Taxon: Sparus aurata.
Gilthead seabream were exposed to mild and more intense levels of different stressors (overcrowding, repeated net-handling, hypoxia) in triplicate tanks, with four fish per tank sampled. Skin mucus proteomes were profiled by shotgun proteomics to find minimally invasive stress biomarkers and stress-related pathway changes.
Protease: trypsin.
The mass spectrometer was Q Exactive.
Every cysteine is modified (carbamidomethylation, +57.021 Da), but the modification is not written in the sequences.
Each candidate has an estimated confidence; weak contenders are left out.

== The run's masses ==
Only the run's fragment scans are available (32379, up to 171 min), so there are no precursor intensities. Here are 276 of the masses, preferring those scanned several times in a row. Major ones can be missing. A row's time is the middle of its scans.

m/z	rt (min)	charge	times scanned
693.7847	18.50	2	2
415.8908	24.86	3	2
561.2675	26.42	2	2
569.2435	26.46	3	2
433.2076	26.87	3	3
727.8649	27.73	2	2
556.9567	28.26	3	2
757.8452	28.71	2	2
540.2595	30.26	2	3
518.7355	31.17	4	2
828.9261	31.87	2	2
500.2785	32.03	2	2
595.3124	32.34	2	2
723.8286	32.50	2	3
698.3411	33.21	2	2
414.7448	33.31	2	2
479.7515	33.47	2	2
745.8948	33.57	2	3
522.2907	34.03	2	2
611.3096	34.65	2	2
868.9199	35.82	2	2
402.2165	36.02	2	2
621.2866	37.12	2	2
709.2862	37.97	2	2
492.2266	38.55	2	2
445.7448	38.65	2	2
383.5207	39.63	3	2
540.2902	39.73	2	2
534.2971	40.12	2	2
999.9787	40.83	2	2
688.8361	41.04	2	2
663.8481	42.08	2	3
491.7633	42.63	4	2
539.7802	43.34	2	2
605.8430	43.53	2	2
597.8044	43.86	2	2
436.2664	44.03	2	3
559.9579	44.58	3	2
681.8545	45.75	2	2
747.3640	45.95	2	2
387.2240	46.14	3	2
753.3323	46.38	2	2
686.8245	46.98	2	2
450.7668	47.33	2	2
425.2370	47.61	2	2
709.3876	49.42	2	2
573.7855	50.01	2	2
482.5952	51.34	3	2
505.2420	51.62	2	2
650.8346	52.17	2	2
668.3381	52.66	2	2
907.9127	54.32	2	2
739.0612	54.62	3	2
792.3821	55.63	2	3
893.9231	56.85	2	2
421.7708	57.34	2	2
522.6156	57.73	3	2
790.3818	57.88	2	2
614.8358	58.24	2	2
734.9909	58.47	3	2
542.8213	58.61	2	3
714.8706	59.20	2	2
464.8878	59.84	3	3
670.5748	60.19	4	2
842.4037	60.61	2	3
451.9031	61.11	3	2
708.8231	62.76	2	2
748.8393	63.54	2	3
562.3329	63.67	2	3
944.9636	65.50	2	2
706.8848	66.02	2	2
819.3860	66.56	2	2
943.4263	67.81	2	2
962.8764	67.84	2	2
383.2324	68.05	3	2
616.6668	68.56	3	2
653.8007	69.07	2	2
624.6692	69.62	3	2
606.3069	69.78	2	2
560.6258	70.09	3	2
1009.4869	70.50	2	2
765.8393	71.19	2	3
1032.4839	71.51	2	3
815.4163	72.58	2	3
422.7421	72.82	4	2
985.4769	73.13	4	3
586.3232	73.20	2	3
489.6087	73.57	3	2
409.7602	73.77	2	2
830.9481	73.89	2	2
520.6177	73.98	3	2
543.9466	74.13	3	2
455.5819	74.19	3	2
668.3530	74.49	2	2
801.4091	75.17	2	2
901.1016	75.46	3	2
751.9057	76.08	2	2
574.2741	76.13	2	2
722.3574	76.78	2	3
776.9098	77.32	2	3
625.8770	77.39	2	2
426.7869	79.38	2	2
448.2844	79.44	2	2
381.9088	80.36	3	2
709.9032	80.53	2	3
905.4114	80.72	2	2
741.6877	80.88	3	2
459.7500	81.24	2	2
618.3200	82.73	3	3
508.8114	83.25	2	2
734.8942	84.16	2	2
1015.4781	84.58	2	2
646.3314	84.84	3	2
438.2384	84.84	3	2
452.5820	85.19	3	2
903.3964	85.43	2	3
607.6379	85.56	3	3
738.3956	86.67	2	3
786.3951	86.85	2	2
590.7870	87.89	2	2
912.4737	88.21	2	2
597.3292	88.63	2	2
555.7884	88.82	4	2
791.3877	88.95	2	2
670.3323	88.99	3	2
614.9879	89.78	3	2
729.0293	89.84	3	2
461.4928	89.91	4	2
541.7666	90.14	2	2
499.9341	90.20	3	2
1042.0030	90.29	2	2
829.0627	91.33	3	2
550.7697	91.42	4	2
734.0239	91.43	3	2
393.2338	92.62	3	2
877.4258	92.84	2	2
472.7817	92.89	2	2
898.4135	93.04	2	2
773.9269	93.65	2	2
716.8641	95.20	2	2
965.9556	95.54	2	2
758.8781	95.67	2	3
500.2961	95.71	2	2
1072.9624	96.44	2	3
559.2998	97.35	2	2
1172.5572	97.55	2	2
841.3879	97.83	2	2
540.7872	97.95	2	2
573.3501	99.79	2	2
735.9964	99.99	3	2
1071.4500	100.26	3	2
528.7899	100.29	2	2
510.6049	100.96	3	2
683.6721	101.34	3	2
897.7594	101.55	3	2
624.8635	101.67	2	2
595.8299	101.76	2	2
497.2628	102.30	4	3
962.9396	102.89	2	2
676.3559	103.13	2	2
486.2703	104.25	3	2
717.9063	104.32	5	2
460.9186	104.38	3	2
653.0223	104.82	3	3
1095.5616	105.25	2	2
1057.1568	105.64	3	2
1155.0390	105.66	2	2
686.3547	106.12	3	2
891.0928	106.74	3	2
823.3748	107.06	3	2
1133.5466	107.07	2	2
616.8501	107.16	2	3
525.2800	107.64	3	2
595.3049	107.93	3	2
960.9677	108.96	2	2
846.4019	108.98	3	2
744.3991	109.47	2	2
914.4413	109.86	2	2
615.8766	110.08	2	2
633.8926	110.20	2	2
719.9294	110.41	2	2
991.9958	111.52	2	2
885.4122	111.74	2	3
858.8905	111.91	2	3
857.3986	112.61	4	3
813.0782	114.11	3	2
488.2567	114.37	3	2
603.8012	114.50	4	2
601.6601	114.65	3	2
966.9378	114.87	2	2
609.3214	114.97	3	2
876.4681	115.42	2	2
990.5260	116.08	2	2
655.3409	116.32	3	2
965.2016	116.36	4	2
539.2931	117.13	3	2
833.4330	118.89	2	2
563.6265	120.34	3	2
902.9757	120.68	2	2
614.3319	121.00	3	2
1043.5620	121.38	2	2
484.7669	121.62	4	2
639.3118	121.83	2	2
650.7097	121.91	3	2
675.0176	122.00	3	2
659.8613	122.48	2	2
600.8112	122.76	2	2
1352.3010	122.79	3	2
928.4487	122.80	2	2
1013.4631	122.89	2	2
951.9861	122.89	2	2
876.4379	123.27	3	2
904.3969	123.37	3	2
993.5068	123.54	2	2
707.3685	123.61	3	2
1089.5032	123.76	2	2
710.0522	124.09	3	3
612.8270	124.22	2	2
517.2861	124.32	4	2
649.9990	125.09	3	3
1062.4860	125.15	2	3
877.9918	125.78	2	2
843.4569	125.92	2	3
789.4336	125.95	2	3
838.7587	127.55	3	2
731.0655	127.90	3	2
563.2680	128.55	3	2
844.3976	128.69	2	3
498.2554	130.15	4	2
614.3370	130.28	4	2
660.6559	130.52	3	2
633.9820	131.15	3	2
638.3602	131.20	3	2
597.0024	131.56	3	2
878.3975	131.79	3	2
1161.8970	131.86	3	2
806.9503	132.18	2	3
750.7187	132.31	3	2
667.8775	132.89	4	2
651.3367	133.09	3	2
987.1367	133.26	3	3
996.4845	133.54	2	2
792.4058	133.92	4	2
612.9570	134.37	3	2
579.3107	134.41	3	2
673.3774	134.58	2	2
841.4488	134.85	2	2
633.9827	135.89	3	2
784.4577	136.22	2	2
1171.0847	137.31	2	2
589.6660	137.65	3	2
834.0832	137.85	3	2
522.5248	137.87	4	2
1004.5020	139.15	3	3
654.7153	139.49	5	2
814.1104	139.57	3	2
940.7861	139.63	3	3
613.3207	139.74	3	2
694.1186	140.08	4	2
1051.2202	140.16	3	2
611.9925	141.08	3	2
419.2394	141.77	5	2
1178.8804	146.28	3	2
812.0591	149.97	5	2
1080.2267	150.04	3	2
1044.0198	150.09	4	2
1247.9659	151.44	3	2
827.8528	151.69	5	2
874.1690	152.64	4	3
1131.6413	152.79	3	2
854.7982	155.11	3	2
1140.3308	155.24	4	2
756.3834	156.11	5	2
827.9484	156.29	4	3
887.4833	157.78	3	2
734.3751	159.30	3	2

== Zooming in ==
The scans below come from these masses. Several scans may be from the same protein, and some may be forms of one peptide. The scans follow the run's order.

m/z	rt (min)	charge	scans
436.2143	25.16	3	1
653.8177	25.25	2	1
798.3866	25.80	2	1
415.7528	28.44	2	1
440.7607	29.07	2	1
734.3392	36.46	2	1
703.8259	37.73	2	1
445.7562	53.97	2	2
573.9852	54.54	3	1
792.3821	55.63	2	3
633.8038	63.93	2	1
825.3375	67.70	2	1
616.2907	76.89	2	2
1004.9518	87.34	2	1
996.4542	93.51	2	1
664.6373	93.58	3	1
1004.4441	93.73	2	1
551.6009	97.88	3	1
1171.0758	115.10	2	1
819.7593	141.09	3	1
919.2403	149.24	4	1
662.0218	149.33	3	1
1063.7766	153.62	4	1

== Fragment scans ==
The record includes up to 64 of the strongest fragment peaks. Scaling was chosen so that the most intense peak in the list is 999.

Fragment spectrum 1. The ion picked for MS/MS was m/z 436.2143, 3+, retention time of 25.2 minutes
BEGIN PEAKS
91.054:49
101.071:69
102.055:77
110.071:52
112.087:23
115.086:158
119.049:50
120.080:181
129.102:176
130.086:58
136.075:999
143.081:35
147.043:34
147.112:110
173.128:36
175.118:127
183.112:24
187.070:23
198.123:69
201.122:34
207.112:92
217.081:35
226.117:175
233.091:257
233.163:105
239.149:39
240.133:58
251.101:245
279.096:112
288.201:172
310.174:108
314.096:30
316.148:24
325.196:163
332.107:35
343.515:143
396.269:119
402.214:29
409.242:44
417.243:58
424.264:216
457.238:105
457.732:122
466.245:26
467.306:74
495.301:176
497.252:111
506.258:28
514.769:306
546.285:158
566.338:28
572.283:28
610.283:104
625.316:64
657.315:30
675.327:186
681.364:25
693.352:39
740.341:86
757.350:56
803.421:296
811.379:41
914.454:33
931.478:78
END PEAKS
Peptide candidates: {"YDPQKEEELR": "99%"}
Fragment ions: 101.071: imm. Q; 102.055: imm. E; 112.087: imm. R-NH3; 136.075: imm. Y; 175.118: y1; 198.123: int PQ-CO; 226.117: int PQ; 251.101: a2; 279.096: b2; 288.201: y2; 343.515: y8 3+; 402.214: y6 2+; 417.243: y3; 457.238: y7-H2O 2+; 457.732: y7-NH3 2+; 466.245: y7 2+; 506.258: y8-NH3 2+; 514.769: y8 2+; 546.285: y4; 572.283: y9 2+; 657.315: y5-H2O; 675.327: y5; 803.421: y6; 914.454: y7-NH3; 931.478: y7
Likely interfering peptide: RPAVAADSEVYK (3+), giving 147.112: y1; 310.174: y2; 325.196: b3; 409.242: y3; 424.264: b4; 495.301: b5; 566.338: b6; 625.316: y5; 681.364: b7; 740.341: y6; 811.379: y7

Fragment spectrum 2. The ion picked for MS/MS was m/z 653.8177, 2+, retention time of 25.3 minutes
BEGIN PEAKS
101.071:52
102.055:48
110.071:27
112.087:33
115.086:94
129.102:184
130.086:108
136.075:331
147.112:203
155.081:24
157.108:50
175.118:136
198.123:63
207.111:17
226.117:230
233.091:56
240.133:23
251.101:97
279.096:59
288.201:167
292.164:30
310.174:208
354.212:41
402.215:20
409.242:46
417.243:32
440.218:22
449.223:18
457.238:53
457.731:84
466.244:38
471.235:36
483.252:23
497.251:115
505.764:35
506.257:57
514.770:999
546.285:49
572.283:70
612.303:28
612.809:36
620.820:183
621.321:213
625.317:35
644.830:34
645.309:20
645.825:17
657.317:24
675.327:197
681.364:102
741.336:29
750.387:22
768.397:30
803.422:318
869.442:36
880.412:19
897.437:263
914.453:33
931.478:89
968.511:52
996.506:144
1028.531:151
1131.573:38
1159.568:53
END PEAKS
The same neutral mass as scan 1, in a different charge state and at about the same time. Recurring here: that scan's y4, y5, y6, y6 2+, y7, y7 2+, y8 2+ and y9 2+.
Peptide candidates: {"YDPQKEEELR": "99%"}
Fragment ions: 101.071: imm. Q; 102.055: imm. E; 112.087: imm. R-NH3; 136.075: imm. Y; 157.108: y1-H2O; 175.118: y1; 198.123: int PQ-CO; 226.117: int PQ; 251.101: a2; 279.096: b2; 288.201: y2; 354.212: int PQK; 402.215: y6 2+; 417.243: y3; 457.238: y7-H2O 2+; 457.731: y7-NH3 2+; 466.244: y7 2+; 483.252: int PQKE; 505.764: y8-H2O 2+; 506.257: y8-NH3 2+; 514.770: y8 2+; 546.285: y4; 572.283: y9 2+; 657.317: y5-H2O; 675.327: y5; 741.336: int PQKEEE; 803.422: y6; 914.453: y7-NH3; 931.478: y7; 1028.531: y8

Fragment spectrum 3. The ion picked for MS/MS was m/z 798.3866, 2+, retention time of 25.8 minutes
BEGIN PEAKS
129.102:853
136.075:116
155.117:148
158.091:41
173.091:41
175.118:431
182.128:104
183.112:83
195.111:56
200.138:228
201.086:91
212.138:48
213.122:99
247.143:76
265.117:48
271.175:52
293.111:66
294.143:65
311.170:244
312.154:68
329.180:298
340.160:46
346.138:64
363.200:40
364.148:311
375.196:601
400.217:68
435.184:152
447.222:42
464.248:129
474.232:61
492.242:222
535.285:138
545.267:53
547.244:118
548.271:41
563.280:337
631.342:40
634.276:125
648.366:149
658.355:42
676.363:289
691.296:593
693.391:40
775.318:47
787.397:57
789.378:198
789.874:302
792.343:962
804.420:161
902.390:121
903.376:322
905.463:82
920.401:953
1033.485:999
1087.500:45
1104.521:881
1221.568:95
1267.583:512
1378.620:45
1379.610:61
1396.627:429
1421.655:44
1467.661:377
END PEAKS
Peptide candidates: {"KAEYALQTGSGDAER": "99%"}
Fragment ions: 136.075: imm. Y; 158.091: y1-NH3; 173.091: int AE-CO; 175.118: y1; 182.128: b2-H2O; 183.112: b2-NH3; 200.138: b2; 201.086: int AE; 265.117: int EY-CO; 293.111: int EY; 311.170: b3-H2O; 312.154: b3-NH3; 329.180: b3; 346.138: int AEY-H2O; 364.148: int AEY; 375.196: y3; 400.217: int LQTG; 435.184: int AEYA; 464.248: a4; 474.232: b4-H2O; 492.242: b4; 535.285: a5; 545.267: b5-H2O; 547.244: y5; 563.280: b5; 634.276: y6; 648.366: a6; 658.355: b6-H2O; 676.363: b6; 691.296: y7; 775.318: y8-NH3; 787.397: b7-NH3; 789.378: p-H2O 2+; 789.874: p-NH3 2+; 792.343: y8; 804.420: b7; 902.390: y9-H2O; 903.376: y9-NH3; 905.463: b8; 920.401: y9; 1033.485: y10; 1087.500: y11-NH3; 1104.521: y11; 1221.568: b12; 1267.583: y12; 1378.620: y13-H2O; 1379.610: y13-NH3; 1396.627: y13; 1421.655: b14; 1467.661: y14

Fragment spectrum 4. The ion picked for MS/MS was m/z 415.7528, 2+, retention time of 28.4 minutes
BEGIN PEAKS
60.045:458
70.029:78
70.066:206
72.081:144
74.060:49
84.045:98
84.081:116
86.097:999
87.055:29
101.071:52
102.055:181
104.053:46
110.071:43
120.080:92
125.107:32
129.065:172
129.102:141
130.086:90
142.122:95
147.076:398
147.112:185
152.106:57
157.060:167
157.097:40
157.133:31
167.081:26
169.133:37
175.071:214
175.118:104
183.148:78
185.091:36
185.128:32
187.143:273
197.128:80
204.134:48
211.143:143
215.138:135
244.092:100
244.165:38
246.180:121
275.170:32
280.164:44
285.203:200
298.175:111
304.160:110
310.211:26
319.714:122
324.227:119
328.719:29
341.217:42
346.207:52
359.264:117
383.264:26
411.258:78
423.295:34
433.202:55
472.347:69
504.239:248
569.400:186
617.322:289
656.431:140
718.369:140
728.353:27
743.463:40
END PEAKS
Peptide candidates: {"SSSPIIVK": "99%"}
Fragment ions: 60.045: a1; 70.066: imm. P; 72.081: imm. V; 84.081: imm. K-NH3; 86.097: imm. L/I; 129.102: y1-H2O; 130.086: y1-NH3; 147.076: a2; 147.112: y1; 157.060: b2-H2O; 157.097: int SP-CO; 167.081: int SP-H2O; 175.071: b2; 183.148: int PI-CO; 185.091: int SP; 211.143: int PI; 244.092: b3-H2O; 246.180: y2; 280.164: int SPI-H2O; 285.203: y5 2+; 298.175: int SPI; 319.714: y6-H2O 2+; 324.227: int PII; 328.719: y6 2+; 359.264: y3; 411.258: int SPII; 423.295: int PIIV; 472.347: y4; 569.400: y5; 656.431: y6; 743.463: y7
Likely interfering peptide: LTIAEER (2+), giving 175.118: y1; 215.138: b2; 304.160: y2; 433.202: y3; 504.239: y4; 617.322: y5; 718.369: y6

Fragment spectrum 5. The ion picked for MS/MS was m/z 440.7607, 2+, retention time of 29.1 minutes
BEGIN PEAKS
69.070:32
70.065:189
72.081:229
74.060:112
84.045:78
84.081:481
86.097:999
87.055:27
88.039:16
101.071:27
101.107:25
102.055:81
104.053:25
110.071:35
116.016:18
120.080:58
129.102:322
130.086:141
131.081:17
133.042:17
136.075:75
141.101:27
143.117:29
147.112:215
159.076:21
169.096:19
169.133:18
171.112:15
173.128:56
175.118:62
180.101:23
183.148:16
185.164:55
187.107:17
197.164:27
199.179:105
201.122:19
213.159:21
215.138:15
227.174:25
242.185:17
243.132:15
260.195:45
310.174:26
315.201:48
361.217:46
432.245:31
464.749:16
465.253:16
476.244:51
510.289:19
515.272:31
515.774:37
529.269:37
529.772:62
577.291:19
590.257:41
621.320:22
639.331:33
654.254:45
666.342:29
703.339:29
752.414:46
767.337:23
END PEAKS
Peptide candidates: {"KLESYLK": "98%"}
Fragment ions: 84.045: imm. E-H2O; 84.081: imm. K-NH3; 86.097: imm. L/I; 101.107: a1; 102.055: imm. E; 129.102: y1-H2O; 130.086: y1-NH3; 136.075: imm. Y; 147.112: y1; 242.185: b2; 260.195: y2; 432.245: p-NH3 2+; 510.289: y4; 621.320: b5; 639.331: y5; 752.414: y6

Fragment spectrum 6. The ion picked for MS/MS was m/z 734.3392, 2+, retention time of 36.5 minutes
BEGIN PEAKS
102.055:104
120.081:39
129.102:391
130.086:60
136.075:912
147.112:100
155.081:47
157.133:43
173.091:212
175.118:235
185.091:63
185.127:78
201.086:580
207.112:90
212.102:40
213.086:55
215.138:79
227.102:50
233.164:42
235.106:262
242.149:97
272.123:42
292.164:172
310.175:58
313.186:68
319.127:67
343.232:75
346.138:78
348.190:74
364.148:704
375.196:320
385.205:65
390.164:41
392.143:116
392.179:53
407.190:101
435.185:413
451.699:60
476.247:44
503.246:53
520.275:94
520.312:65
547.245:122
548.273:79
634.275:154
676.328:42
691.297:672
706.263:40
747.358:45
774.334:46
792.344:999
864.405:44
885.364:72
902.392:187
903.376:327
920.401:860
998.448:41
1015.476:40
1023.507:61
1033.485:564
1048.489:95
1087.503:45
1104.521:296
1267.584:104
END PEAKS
Relative to scan 3, this peptide measures about 128.09 Da lighter. Shared peaks include that scan's y5, y6, y7, y8, y9, y10, y11 and y12. Shifted by that mass: that scan's b3 to 201.086 (b2 here), b4 to 364.148 (b3 here), b5 to 435.185 (b4 here), b6 to 548.273 (b5 here), b7 to 676.328 (b6 here).
Peptide candidates: {"AEYALQTGSGDAER": "99%"}
Fragment ions: 102.055: imm. E; 136.075: imm. Y; 157.133: int AL-CO; 173.091: a2; 175.118: y1; 185.127: int AL; 201.086: b2; 207.112: int YA-CO; 235.106: int YA; 242.149: int LQ; 313.186: int ALQ; 346.138: b3-H2O; 348.190: int YAL; 364.148: b3; 375.196: y3; 407.190: a4; 435.185: b4; 451.699: y9-H2O 2+; 476.247: int YALQ; 520.275: a5; 547.245: y5; 548.273: b5; 634.275: y6; 676.328: b6; 691.297: y7; 774.334: y8-H2O; 792.344: y8; 902.392: y9-H2O; 903.376: y9-NH3; 920.401: y9; 1015.476: y10-H2O; 1033.485: y10; 1087.503: y11-NH3; 1104.521: y11; 1267.584: y12

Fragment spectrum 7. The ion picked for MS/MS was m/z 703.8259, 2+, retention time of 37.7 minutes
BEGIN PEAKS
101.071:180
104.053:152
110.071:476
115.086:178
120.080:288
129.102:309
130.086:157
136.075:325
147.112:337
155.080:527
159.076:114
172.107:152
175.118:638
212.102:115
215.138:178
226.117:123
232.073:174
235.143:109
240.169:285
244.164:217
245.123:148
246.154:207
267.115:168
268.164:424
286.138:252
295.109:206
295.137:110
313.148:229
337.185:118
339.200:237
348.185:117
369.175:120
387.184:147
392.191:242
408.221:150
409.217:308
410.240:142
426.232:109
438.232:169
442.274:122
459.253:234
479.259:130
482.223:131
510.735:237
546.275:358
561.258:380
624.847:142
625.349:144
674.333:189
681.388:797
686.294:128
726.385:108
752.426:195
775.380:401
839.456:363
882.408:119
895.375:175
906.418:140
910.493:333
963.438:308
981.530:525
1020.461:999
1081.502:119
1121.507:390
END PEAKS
Peptide candidates: {"GDLTGGMTQHYAR": "99%"}
Fragment ions: 101.071: imm. Q; 104.053: imm. M; 110.071: imm. H; 136.075: imm. Y; 159.076: int TG; 175.118: y1; 215.138: int LT; 246.154: y2; 286.138: b3; 369.175: b4-H2O; 387.184: b4; 392.191: y3-NH3; 409.217: y3; 482.223: y8 2+; 510.735: y9 2+; 546.275: y4; 561.258: y10 2+; 674.333: y5; 775.380: y6; 906.418: y7; 963.438: y8; 1020.461: y9; 1121.507: y10

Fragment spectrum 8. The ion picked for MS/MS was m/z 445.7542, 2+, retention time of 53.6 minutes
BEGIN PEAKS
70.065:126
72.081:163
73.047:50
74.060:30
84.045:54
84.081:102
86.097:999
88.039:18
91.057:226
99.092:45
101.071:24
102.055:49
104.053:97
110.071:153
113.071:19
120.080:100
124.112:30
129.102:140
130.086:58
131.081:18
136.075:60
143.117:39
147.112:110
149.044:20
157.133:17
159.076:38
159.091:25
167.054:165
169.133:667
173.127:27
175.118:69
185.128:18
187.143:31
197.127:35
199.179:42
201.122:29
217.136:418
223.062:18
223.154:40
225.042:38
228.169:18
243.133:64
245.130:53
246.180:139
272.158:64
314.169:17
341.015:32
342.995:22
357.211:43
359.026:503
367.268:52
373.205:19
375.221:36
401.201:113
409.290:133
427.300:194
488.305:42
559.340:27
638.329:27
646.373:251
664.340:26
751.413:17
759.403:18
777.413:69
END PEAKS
Peptide candidates: {"LMSALEVK": "99%"}
Fragment ions: 72.081: imm. V; 84.045: imm. E-H2O; 84.081: imm. K-NH3; 86.097: imm. L/I; 102.055: imm. E; 104.053: imm. M; 129.102: y1-H2O; 130.086: y1-NH3; 147.112: y1; 217.136: a2; 228.169: y2-H2O; 245.130: b2; 246.180: y2; 272.158: int SAL; 314.169: int ALE; 357.211: y3-H2O; 375.221: y3; 401.201: int SALE; 488.305: y4; 559.340: y5; 646.373: y6; 759.403: y7-H2O; 777.413: y7

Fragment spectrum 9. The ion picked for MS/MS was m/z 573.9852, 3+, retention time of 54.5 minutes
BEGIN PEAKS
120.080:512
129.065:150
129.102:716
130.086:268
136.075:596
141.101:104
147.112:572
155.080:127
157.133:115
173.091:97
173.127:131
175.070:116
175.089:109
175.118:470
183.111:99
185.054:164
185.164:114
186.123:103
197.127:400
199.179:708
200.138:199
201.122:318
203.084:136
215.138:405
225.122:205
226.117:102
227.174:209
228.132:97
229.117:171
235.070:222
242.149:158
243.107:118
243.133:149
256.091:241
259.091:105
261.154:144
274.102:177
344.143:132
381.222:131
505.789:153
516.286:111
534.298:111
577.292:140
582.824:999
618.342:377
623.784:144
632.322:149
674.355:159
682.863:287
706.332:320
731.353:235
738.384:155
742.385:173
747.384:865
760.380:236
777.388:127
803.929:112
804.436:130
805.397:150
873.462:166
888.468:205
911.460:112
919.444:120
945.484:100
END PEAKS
Peptide candidates: {"IIEEAPGPGISPEVRR": "99%"}
Fragment ions: 175.118: y1; 199.179: a2; 226.117: int APG; 227.174: b2; 505.789: y9 2+; 534.298: y10 2+; 582.824: y11 2+; 618.342: y12 2+; 674.355: y13-NH3 2+; 682.863: y13 2+; 738.384: y14-H2O 2+; 747.384: y14 2+; 803.929: y15 2+; 804.436: y15 2+ iso1

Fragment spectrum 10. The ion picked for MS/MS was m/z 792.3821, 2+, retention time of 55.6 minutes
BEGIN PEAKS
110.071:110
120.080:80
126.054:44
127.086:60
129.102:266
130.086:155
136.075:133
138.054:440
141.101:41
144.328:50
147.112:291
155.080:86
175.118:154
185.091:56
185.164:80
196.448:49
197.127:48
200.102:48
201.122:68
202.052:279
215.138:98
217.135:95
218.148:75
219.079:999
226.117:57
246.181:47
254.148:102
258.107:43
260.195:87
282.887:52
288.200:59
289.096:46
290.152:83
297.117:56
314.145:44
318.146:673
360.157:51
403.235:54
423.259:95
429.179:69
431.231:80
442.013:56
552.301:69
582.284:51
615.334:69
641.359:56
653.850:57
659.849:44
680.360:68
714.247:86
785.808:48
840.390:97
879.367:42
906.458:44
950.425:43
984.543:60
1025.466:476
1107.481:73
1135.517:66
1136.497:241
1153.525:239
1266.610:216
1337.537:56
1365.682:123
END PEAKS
Peptide candidates: {"AM(ox)VLQGQCQEYLK": "99%"}
Fragment ions: 129.102: y1-H2O; 130.086: y1-NH3; 136.075: imm. Y; 147.112: y1; 155.080: b2-CH4SO; 219.079: b2; 254.148: b3-CH4SO; 258.107: int QE; 260.195: y2; 289.096: int QC; 290.152: a3; 314.145: int QGQ; 318.146: b3; 403.235: a4; 423.259: y3; 431.231: b4; 552.301: y4; 680.360: y5; 840.390: y6; 1025.466: y8; 1135.517: y9-H2O; 1136.497: y9-NH3; 1153.525: y9; 1266.610: y10; 1365.682: y11

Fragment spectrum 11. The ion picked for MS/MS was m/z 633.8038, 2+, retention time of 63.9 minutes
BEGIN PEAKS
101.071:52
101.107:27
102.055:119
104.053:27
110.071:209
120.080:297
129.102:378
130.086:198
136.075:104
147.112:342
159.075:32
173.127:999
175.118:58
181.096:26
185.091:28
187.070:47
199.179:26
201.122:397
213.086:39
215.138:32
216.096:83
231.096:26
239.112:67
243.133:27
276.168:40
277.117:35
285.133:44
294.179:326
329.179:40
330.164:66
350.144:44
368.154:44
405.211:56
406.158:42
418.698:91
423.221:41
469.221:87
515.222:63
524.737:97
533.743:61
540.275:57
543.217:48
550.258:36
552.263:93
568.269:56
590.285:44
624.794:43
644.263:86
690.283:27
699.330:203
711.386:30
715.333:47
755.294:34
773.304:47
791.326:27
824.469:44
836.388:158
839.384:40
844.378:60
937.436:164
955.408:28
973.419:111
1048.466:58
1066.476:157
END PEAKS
Peptide candidates: {"SLETHFEEFK": "99%"}
Fragment ions: 101.107: imm. K; 102.055: imm. E; 110.071: imm. H; 120.080: imm. F; 129.102: y1-H2O; 130.086: y1-NH3; 147.112: y1; 173.127: a2; 201.122: b2; 213.086: int ET-H2O; 215.138: int LE-CO; 231.096: int ET; 239.112: int TH; 243.133: int LE; 276.168: y2-H2O; 277.117: int FE; 285.133: int HF; 294.179: y2; 330.164: b3; 350.144: int ETH-H2O; 368.154: int ETH; 405.211: y3-H2O; 406.158: int FEE; 418.698: y6 2+; 423.221: y3; 469.221: y7 2+; 515.222: int ETHF; 524.737: y8-H2O 2+; 533.743: y8 2+; 540.275: a5; 543.217: int HFEE; 550.258: b5-H2O; 552.263: y4; 568.269: b5; 590.285: y9 2+; 624.794: p-H2O 2+; 699.330: y5; 715.333: b6; 836.388: y6; 844.378: b7; 937.436: y7; 955.408: b8-H2O; 973.419: b8; 1048.466: y8-H2O; 1066.476: y8

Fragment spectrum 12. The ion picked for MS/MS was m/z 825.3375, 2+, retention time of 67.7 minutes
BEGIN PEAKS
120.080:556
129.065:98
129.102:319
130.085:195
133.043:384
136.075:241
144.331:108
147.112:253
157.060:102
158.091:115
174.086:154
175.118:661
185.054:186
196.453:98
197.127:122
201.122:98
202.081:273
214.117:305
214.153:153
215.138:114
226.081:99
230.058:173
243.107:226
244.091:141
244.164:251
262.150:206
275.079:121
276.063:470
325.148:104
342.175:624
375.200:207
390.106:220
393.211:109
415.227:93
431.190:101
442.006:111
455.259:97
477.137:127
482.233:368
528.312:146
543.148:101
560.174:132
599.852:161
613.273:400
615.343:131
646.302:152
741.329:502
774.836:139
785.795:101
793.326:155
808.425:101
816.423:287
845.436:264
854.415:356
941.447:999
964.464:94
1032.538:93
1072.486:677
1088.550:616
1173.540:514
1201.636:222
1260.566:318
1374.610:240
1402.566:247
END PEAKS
Peptide candidates: {"CDNSTMSLQMGYSR": "99%"}
Fragment ions: 133.043: a1; 136.075: imm. Y; 158.091: y1-NH3; 174.086: int NS-CO; 175.118: y1; 201.122: int SL; 202.081: int NS; 262.150: y2; 276.063: b2; 390.106: b3; 477.137: b4; 482.233: y4; 560.174: b5-H2O; 613.273: y5; 741.329: y6; 854.415: y7; 941.447: y8; 1072.486: y9; 1173.540: y10; 1260.566: y11; 1374.610: y12

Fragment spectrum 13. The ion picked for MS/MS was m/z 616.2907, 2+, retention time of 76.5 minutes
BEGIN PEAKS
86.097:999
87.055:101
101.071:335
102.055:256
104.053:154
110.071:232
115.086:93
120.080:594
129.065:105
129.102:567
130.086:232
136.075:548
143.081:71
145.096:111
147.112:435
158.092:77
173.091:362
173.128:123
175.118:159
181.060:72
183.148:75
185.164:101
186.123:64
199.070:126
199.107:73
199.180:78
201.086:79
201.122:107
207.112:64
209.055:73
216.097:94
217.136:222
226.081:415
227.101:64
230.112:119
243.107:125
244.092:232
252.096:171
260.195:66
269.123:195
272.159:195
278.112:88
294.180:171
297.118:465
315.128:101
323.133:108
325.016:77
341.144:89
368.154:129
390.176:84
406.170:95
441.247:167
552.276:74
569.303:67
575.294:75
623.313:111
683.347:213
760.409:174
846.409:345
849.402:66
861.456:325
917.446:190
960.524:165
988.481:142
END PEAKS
Peptide candidates: {"ENAAYNQFFK": "99%"}
Fragment ions: 87.055: imm. N; 101.071: imm. Q; 102.055: a1; 115.086: int AA-CO; 120.080: imm. F; 129.102: y1-H2O; 130.086: y1-NH3; 136.075: imm. Y; 143.081: int AA; 147.112: y1; 216.097: a2; 226.081: b2-H2O; 243.107: int NQ; 244.092: b2; 278.112: int YN; 294.180: y2; 297.118: b3-H2O; 315.128: b3; 368.154: b4-H2O; 390.176: int NQF; 406.170: int YNQ; 441.247: y3; 552.276: y4-NH3; 569.303: y4; 683.347: y5; 846.409: y6; 917.446: y7; 988.481: y8
Likely interfering peptide: TAVVTGAVMGIGR (2+), giving 173.091: b2; 175.118: y1; 272.159: b3; 760.409: y8; 861.456: y9; 960.524: y10

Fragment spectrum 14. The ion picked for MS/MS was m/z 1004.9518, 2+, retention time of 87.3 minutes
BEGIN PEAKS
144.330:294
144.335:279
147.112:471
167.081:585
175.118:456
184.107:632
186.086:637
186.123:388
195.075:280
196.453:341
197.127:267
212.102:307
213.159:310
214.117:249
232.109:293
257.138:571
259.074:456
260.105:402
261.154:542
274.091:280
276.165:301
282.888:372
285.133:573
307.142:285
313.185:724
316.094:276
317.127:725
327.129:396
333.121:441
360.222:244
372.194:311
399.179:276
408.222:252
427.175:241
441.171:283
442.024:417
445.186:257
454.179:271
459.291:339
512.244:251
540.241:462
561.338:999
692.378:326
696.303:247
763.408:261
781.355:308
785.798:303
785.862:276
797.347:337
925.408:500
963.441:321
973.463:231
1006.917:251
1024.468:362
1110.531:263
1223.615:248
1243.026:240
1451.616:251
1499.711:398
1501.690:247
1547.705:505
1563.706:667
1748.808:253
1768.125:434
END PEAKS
Peptide candidates: {"QMGQPNDNVVQTLEM(ox)CK with an M+1 precursor": "98%"}
Fragment ions: 147.112: y1; 232.109: a2; 260.105: b2; 307.142: y2; 313.185: int NVV; 317.127: b3; 327.129: int PND; 427.175: b4-H2O; 441.171: int PNDN; 445.186: b4; 454.179: y3; 540.241: int PNDNV; 696.303: y5; 797.347: y6; 925.408: y7; 1024.468: y8; 1499.711: y13-CH4SO; 1563.706: y13

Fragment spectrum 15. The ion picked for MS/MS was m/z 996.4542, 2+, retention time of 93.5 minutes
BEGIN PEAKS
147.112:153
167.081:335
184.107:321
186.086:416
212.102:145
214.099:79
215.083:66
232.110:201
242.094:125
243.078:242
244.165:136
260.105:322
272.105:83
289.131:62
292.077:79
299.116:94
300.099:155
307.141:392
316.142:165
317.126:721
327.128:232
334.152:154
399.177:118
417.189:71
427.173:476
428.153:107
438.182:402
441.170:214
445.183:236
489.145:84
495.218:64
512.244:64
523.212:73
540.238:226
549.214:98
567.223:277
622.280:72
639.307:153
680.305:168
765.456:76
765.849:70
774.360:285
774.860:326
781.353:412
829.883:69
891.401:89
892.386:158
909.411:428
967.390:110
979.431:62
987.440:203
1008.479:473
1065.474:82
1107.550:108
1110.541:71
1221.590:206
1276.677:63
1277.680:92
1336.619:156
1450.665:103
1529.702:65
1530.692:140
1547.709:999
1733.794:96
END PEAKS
Peptide candidates: {"QMGQPNDNVVQTLEMCK": "99%"}
Fragment ions: 147.112: y1; 184.107: int PN-CO; 186.086: int GQ; 212.102: int PN; 232.110: a2; 242.094: b2-H2O; 243.078: b2-NH3; 260.105: b2; 289.131: a3; 292.077: int MC; 299.116: b3-H2O; 300.099: b3-NH3; 307.141: y2; 317.126: b3; 327.128: int PND; 417.189: a4; 427.173: b4-H2O; 428.153: b4-NH3; 438.182: y3; 441.170: int PNDN; 445.183: b4; 540.238: int PNDNV; 549.214: y4-H2O; 567.223: y4; 639.307: int PNDNVV; 680.305: y5; 765.849: y13-NH3 2+; 774.360: y13 2+; 774.860: y13 2+ iso1; 781.353: y6; 891.401: y7-H2O; 892.386: y7-NH3; 909.411: y7; 967.390: b9-NH3; 987.440: p-H2O 2+; 1008.479: y8; 1065.474: b10-H2O; 1107.550: y9; 1221.590: y10; 1336.619: y11; 1450.665: y12; 1529.702: y13-H2O; 1530.692: y13-NH3; 1547.709: y13

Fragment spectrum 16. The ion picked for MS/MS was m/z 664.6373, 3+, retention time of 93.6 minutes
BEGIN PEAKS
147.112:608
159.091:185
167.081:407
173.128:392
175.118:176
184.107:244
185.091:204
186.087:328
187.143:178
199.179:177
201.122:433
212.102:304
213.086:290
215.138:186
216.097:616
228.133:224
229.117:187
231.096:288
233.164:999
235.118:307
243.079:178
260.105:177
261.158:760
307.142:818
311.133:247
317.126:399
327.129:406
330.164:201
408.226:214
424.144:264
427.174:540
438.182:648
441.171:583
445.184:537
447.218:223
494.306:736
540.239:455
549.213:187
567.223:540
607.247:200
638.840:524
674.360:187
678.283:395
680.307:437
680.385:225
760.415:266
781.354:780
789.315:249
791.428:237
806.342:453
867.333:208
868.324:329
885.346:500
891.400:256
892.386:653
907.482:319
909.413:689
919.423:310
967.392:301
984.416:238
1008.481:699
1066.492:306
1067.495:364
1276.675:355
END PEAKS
Same neutral mass as scan 15, in a different charge state and at about the same time. Shared peaks include scan 15's y1, y2, y3, y4, y5, y6, y7 and y8.
Peptide candidates: {"QMGQPNDNVVQTLEMCK": "99%"}
Fragment ions: 147.112: y1; 243.079: b2-NH3; 260.105: b2; 307.142: y2; 317.126: b3; 327.129: int PND; 427.174: b4-H2O; 438.182: y3; 441.171: int PNDN; 445.184: b4; 540.239: int PNDNV; 549.213: y4-H2O; 567.223: y4; 680.307: y5; 781.354: y6; 867.333: b8-H2O; 868.324: b8-NH3; 885.346: b8; 891.400: y7-H2O; 892.386: y7-NH3; 909.413: y7; 967.392: b9-NH3; 984.416: b9; 1008.481: y8

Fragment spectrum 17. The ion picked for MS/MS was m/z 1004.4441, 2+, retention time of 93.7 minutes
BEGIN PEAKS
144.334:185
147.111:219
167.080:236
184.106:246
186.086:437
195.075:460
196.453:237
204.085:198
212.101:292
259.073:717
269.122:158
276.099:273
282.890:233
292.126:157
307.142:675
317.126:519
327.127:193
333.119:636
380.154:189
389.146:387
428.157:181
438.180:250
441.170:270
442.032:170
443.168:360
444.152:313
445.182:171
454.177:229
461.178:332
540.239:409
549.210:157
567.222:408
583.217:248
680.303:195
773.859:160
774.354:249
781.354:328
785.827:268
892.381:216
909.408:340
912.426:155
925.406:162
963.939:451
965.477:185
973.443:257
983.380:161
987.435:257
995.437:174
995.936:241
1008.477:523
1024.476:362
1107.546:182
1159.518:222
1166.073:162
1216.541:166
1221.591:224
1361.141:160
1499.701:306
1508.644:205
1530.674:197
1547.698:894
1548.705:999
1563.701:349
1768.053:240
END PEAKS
Relative to scan 15, the neutral mass is about 15.98 Da heavier. Shared peaks include that scan's y5, y6, y7, y8, y9, y10, y13 and y13 2+.
Peptide candidates: {"QM(ox)GQPNDNVVQTLEMCK": "90%"}
Fragment ions: 147.111: y1; 186.086: int GQ; 212.101: b2-CH4SO; 259.073: b2-NH3; 269.122: b3-CH4SO; 276.099: b2; 307.142: y2; 327.127: int PND; 333.119: b3; 438.180: y3; 441.170: int PNDN; 443.168: b4-H2O; 444.152: b4-NH3; 461.178: b4; 540.239: int PNDNV; 549.210: y4-H2O; 567.222: y4; 680.303: y5; 774.354: y13 2+; 781.354: y6; 892.381: y7-NH3; 909.408: y7; 983.380: b9-NH3; 995.437: p-H2O 2+; 995.936: p-NH3 2+; 1008.477: y8; 1107.546: y9; 1221.591: y10; 1530.674: y13-NH3; 1547.698: y13; 1548.705: y13 iso1

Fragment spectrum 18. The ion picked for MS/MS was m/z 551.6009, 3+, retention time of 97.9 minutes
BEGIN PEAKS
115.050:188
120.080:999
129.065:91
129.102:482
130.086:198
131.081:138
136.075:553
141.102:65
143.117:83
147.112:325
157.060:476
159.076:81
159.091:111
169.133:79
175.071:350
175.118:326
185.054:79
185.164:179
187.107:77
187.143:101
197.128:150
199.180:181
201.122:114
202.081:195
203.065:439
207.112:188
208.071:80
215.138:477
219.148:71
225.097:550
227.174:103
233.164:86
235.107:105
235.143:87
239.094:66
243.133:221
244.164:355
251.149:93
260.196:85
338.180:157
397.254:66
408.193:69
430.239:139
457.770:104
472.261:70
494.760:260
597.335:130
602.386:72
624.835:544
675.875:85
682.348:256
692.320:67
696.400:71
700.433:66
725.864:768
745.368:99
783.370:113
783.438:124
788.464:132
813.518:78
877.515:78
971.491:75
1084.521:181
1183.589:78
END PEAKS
Peptide candidates: {"SDSDFLEQLESARR": "99%"}
Fragment ions: 120.080: imm. F; 175.071: a2; 175.118: y1; 185.054: b2-H2O; 203.065: b2; 430.239: y7 2+; 472.261: y4-NH3; 494.760: y8 2+; 624.835: y10 2+; 682.348: y11 2+; 725.864: y12 2+; 783.370: y13 2+; 971.491: y8-NH3

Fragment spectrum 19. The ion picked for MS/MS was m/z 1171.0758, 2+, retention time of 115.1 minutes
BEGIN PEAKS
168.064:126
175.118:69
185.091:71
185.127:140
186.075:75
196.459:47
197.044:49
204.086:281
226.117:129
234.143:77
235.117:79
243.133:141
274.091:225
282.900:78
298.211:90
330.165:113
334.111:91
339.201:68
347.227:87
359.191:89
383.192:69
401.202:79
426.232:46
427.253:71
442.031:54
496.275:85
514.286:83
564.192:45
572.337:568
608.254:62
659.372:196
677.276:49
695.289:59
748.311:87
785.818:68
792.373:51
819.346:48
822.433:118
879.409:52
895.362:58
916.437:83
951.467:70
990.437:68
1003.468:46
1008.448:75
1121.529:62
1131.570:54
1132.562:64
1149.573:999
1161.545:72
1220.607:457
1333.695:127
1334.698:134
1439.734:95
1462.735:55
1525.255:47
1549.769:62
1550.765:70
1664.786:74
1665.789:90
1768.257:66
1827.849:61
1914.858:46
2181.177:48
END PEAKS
Peptide candidates: {"AILESYDSELAPTEYSPQLSK": "99%"}
Fragment ions: 185.091: int SP; 185.127: b2; 226.117: int PQ; 234.143: y2; 243.133: int LE; 298.211: b3; 330.165: int LES; 339.201: int PQL; 347.227: y3; 401.202: int SELA; 426.232: int SPQL; 427.253: b4; 496.275: b5-H2O; 514.286: b5; 572.337: y5; 659.372: y6; 792.373: b7; 822.433: y7; 879.409: b8; 951.467: y8; 990.437: b9-H2O; 1008.448: b9; 1121.529: b10; 1131.570: y10-H2O; 1149.573: y10; 1220.607: y11; 1333.695: y12; 1334.698: y12 iso1; 1462.735: y13; 1549.769: y14; 1550.765: y14 iso1; 1664.786: y15; 1665.789: y15 iso1; 1827.849: y16

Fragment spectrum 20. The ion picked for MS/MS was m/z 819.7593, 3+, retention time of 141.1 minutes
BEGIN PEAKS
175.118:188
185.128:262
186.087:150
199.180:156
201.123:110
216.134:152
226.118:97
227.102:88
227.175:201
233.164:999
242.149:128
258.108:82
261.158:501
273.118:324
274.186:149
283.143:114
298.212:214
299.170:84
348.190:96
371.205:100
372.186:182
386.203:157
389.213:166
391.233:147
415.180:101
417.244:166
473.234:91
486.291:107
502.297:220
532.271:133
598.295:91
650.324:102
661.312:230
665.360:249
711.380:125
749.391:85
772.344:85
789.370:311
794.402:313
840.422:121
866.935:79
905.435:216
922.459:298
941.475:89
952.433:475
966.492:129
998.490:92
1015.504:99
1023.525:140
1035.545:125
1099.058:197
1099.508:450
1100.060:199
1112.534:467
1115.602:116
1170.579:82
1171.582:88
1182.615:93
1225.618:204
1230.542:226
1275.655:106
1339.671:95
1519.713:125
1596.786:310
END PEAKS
Peptide candidates: {"FLSGQLSKPTTDFLQEYLQNK": "99%"}
Fragment ions: 233.164: a2; 261.158: b2; 273.118: int SGQ; 299.170: int GQL; 348.190: b3; 371.205: y3-H2O; 372.186: y3-NH3; 386.203: int LSGQ; 389.213: y3; 415.180: int PTTD; 502.297: y4; 665.360: y5; 794.402: y6; 905.435: y7-NH3; 922.459: y7; 1035.545: y8; 1099.058: b19 2+; 1182.615: y9; 1275.655: b12; 1596.786: y13

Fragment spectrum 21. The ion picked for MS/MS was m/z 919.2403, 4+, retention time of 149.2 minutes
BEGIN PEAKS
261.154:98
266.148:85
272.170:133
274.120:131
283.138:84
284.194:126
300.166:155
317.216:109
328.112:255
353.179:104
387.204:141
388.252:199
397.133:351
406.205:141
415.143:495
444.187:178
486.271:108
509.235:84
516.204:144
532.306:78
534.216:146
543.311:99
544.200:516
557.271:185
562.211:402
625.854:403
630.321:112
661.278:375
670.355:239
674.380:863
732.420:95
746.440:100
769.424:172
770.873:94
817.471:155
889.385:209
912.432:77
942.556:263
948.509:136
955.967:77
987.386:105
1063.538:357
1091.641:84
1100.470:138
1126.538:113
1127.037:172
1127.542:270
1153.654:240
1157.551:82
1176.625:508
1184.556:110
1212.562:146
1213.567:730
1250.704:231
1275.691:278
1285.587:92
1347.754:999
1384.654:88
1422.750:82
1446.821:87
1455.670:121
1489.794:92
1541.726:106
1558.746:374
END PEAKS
Peptide candidates: {"SKWDITGPGGLDMTVPSVCLIVPPPNPLSISLANK": "90%"}
Fragment ions: 261.154: y2; 387.204: int CLI; 406.205: int PPPN; 444.187: int PSVC; 486.271: int VCLI; 532.306: y5; 557.271: int PSVCL; 625.854: y12 2+; 630.321: b5; 670.355: int PSVCLI; 674.380: y13 2+; 732.420: y7; 770.873: b15-H2O 2+; 942.556: y9; 1153.654: y11; 1250.704: y12; 1347.754: y13; 1446.821: y14; 1541.726: b15-NH3; 1558.746: b15

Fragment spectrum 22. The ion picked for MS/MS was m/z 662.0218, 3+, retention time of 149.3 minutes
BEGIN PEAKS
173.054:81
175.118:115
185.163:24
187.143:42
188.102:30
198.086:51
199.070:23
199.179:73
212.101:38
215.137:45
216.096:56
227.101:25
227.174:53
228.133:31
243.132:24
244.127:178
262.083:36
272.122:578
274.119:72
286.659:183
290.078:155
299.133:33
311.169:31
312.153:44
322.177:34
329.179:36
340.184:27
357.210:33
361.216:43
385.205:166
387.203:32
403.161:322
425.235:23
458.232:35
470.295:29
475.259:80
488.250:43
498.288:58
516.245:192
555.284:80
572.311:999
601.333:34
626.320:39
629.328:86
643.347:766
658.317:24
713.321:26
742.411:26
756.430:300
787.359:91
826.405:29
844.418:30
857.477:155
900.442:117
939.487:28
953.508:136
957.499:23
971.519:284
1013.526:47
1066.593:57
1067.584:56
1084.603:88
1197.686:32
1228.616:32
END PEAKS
Peptide candidates: {"DGVILCELINTLAPNSVR": "99%"}
Fragment ions: 173.054: b2; 175.118: y1; 187.143: int TL-CO; 188.102: int NT-CO; 198.086: int NT-H2O; 199.179: int IL-CO; 212.101: int PN; 215.137: int TL; 216.096: int NT; 227.174: int IL; 228.133: int IN; 243.132: int EL; 244.127: a3; 262.083: int CE-CO; 272.122: b3; 274.119: int LC; 286.659: y5 2+; 290.078: int CE; 299.133: int PNS; 311.169: int INT-H2O; 322.177: y6 2+; 329.179: int INT; 357.210: a4; 361.216: y3; 385.205: b4; 387.203: int ILC; 403.161: int LCE; 458.232: y4-NH3; 470.295: a5; 475.259: y4; 498.288: b5; 516.245: int ILCE; 555.284: y5-NH3; 572.311: y5; 626.320: y6-NH3; 643.347: y6; 658.317: b6; 756.430: y7; 787.359: b7; 857.477: y8; 900.442: b8; 953.508: y9-H2O; 971.519: y9; 1013.526: b9; 1066.593: y10-H2O; 1067.584: y10-NH3; 1084.603: y10; 1197.686: y11; 1228.616: b11

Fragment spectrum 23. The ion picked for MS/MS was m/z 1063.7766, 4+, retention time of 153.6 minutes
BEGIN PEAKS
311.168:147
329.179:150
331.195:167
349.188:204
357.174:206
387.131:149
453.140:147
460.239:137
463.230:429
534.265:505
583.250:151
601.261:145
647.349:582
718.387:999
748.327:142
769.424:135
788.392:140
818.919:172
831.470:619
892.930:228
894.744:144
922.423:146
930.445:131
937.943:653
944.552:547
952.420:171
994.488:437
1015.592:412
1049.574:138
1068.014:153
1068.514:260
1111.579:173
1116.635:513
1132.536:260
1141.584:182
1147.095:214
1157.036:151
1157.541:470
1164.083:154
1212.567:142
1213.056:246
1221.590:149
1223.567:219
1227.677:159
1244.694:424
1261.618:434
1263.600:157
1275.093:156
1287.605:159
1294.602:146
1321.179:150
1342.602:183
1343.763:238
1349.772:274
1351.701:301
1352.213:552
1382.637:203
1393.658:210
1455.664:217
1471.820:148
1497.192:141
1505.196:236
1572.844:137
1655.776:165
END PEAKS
Peptide candidates: {"ATTTYGLKPHDIFEANDLFENGNMTQVQTALLALANMAK": "90%"}
Fragment ions: 311.168: int TQV-H2O; 329.179: int TQV; 349.188: y3; 357.174: b4-H2O; 463.230: y4; 534.265: y5; 647.349: y6; 718.387: y7; 831.470: y8; 937.943: b17 2+; 944.552: y9; 994.488: b18 2+; 1015.592: y10; 1068.014: b19 2+; 1068.514: b19 2+ iso1; 1116.635: y11; 1132.536: b20 2+; 1227.677: y12-NH3; 1244.694: y12; 1275.093: b23 2+; 1343.763: y13; 1471.820: y14

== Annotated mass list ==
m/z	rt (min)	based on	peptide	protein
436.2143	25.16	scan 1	YDPQKEEELR	cnn2
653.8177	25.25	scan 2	YDPQKEEELR	cnn2
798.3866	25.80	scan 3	KAEYALQTGSGDAER	Desmoplakin b (A0A671W225)
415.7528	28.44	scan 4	SSSPIIVK	Desmoplakin b (A0A671W225)
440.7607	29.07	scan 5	KLESYLK	akap8l
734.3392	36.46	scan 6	AEYALQTGSGDAER	Desmoplakin b (A0A671W225)
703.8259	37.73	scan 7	GDLTGGMTQHYAR	Desmoplakin b (A0A671W225)
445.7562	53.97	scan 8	LMSALEVK	Desmoplakin b (A0A671W225)
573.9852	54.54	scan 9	IIEEAPGPGISPEVRR	MCCC1
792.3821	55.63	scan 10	AM(ox)VLQGQCQEYLK	Desmoplakin b (A0A671W225)
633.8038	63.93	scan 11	SLETHFEEFK	Desmoplakin b (A0A671W225)
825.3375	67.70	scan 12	CDNSTMSLQMGYSR	cnn2
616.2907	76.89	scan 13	ENAAYNQFFK	Desmoplakin b (A0A671W225)
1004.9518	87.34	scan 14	QMGQPNDNVVQTLEM(ox)CK with an M+1 precursor	Desmoplakin b (A0A671W225)
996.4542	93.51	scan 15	QMGQPNDNVVQTLEMCK	Desmoplakin b (A0A671W225)
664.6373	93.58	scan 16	QMGQPNDNVVQTLEMCK	Desmoplakin b (A0A671W225)
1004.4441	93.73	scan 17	QM(ox)GQPNDNVVQTLEMCK	Desmoplakin b (A0A671W225)
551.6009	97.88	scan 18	SDSDFLEQLESARR	MCCC1
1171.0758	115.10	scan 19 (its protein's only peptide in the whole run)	AILESYDSELAPTEYSPQLSK	MAD1L1 (rests on one peptide)
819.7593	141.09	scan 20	FLSGQLSKPTTDFLQEYLQNK	akap8l
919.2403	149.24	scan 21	SKWDITGPGGLDMTVPSVCLIVPPPNPLSISLANK	Desmoplakin b (A0A671W225)
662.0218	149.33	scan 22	DGVILCELINTLAPNSVR	cnn2
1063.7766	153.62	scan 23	ATTTYGLKPHDIFEANDLFENGNMTQVQTALLALANMAK	cnn2

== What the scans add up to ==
- Scans 1, 2, 12, 22 and 23: 4 peptides of Calponin (cnn2, A0A671UK19). These scans cover residues 23-32, 53-70, 91-129 and 237-250 of its 316 residues.
- Scans 3, 4, 6, 7, 8, 10, 11, 13, 14, 15, 16, 17 and 21: 10 peptides of Desmoplakin b (LOC115591463, A0A671W225). These scans cover residues 20-32, 112-139, 160-176, 341-348, 400-409, 483-490, 517-551 and 608-617 of its 4676 residues.
- Scans 5 and 20: 2 peptides of A kinase (PRKA) anchor protein 8-like (akap8l, A0A671TD72). These scans cover residues 398-418 and 517-523 of its 695 residues.
- Scans 9 and 18: 2 peptides of Methylcrotonoyl-CoA carboxylase subunit alpha, mitochondrial (MCCC1, A0A671UIY4). These scans cover residues 223-236 and 288-303 of its 733 residues.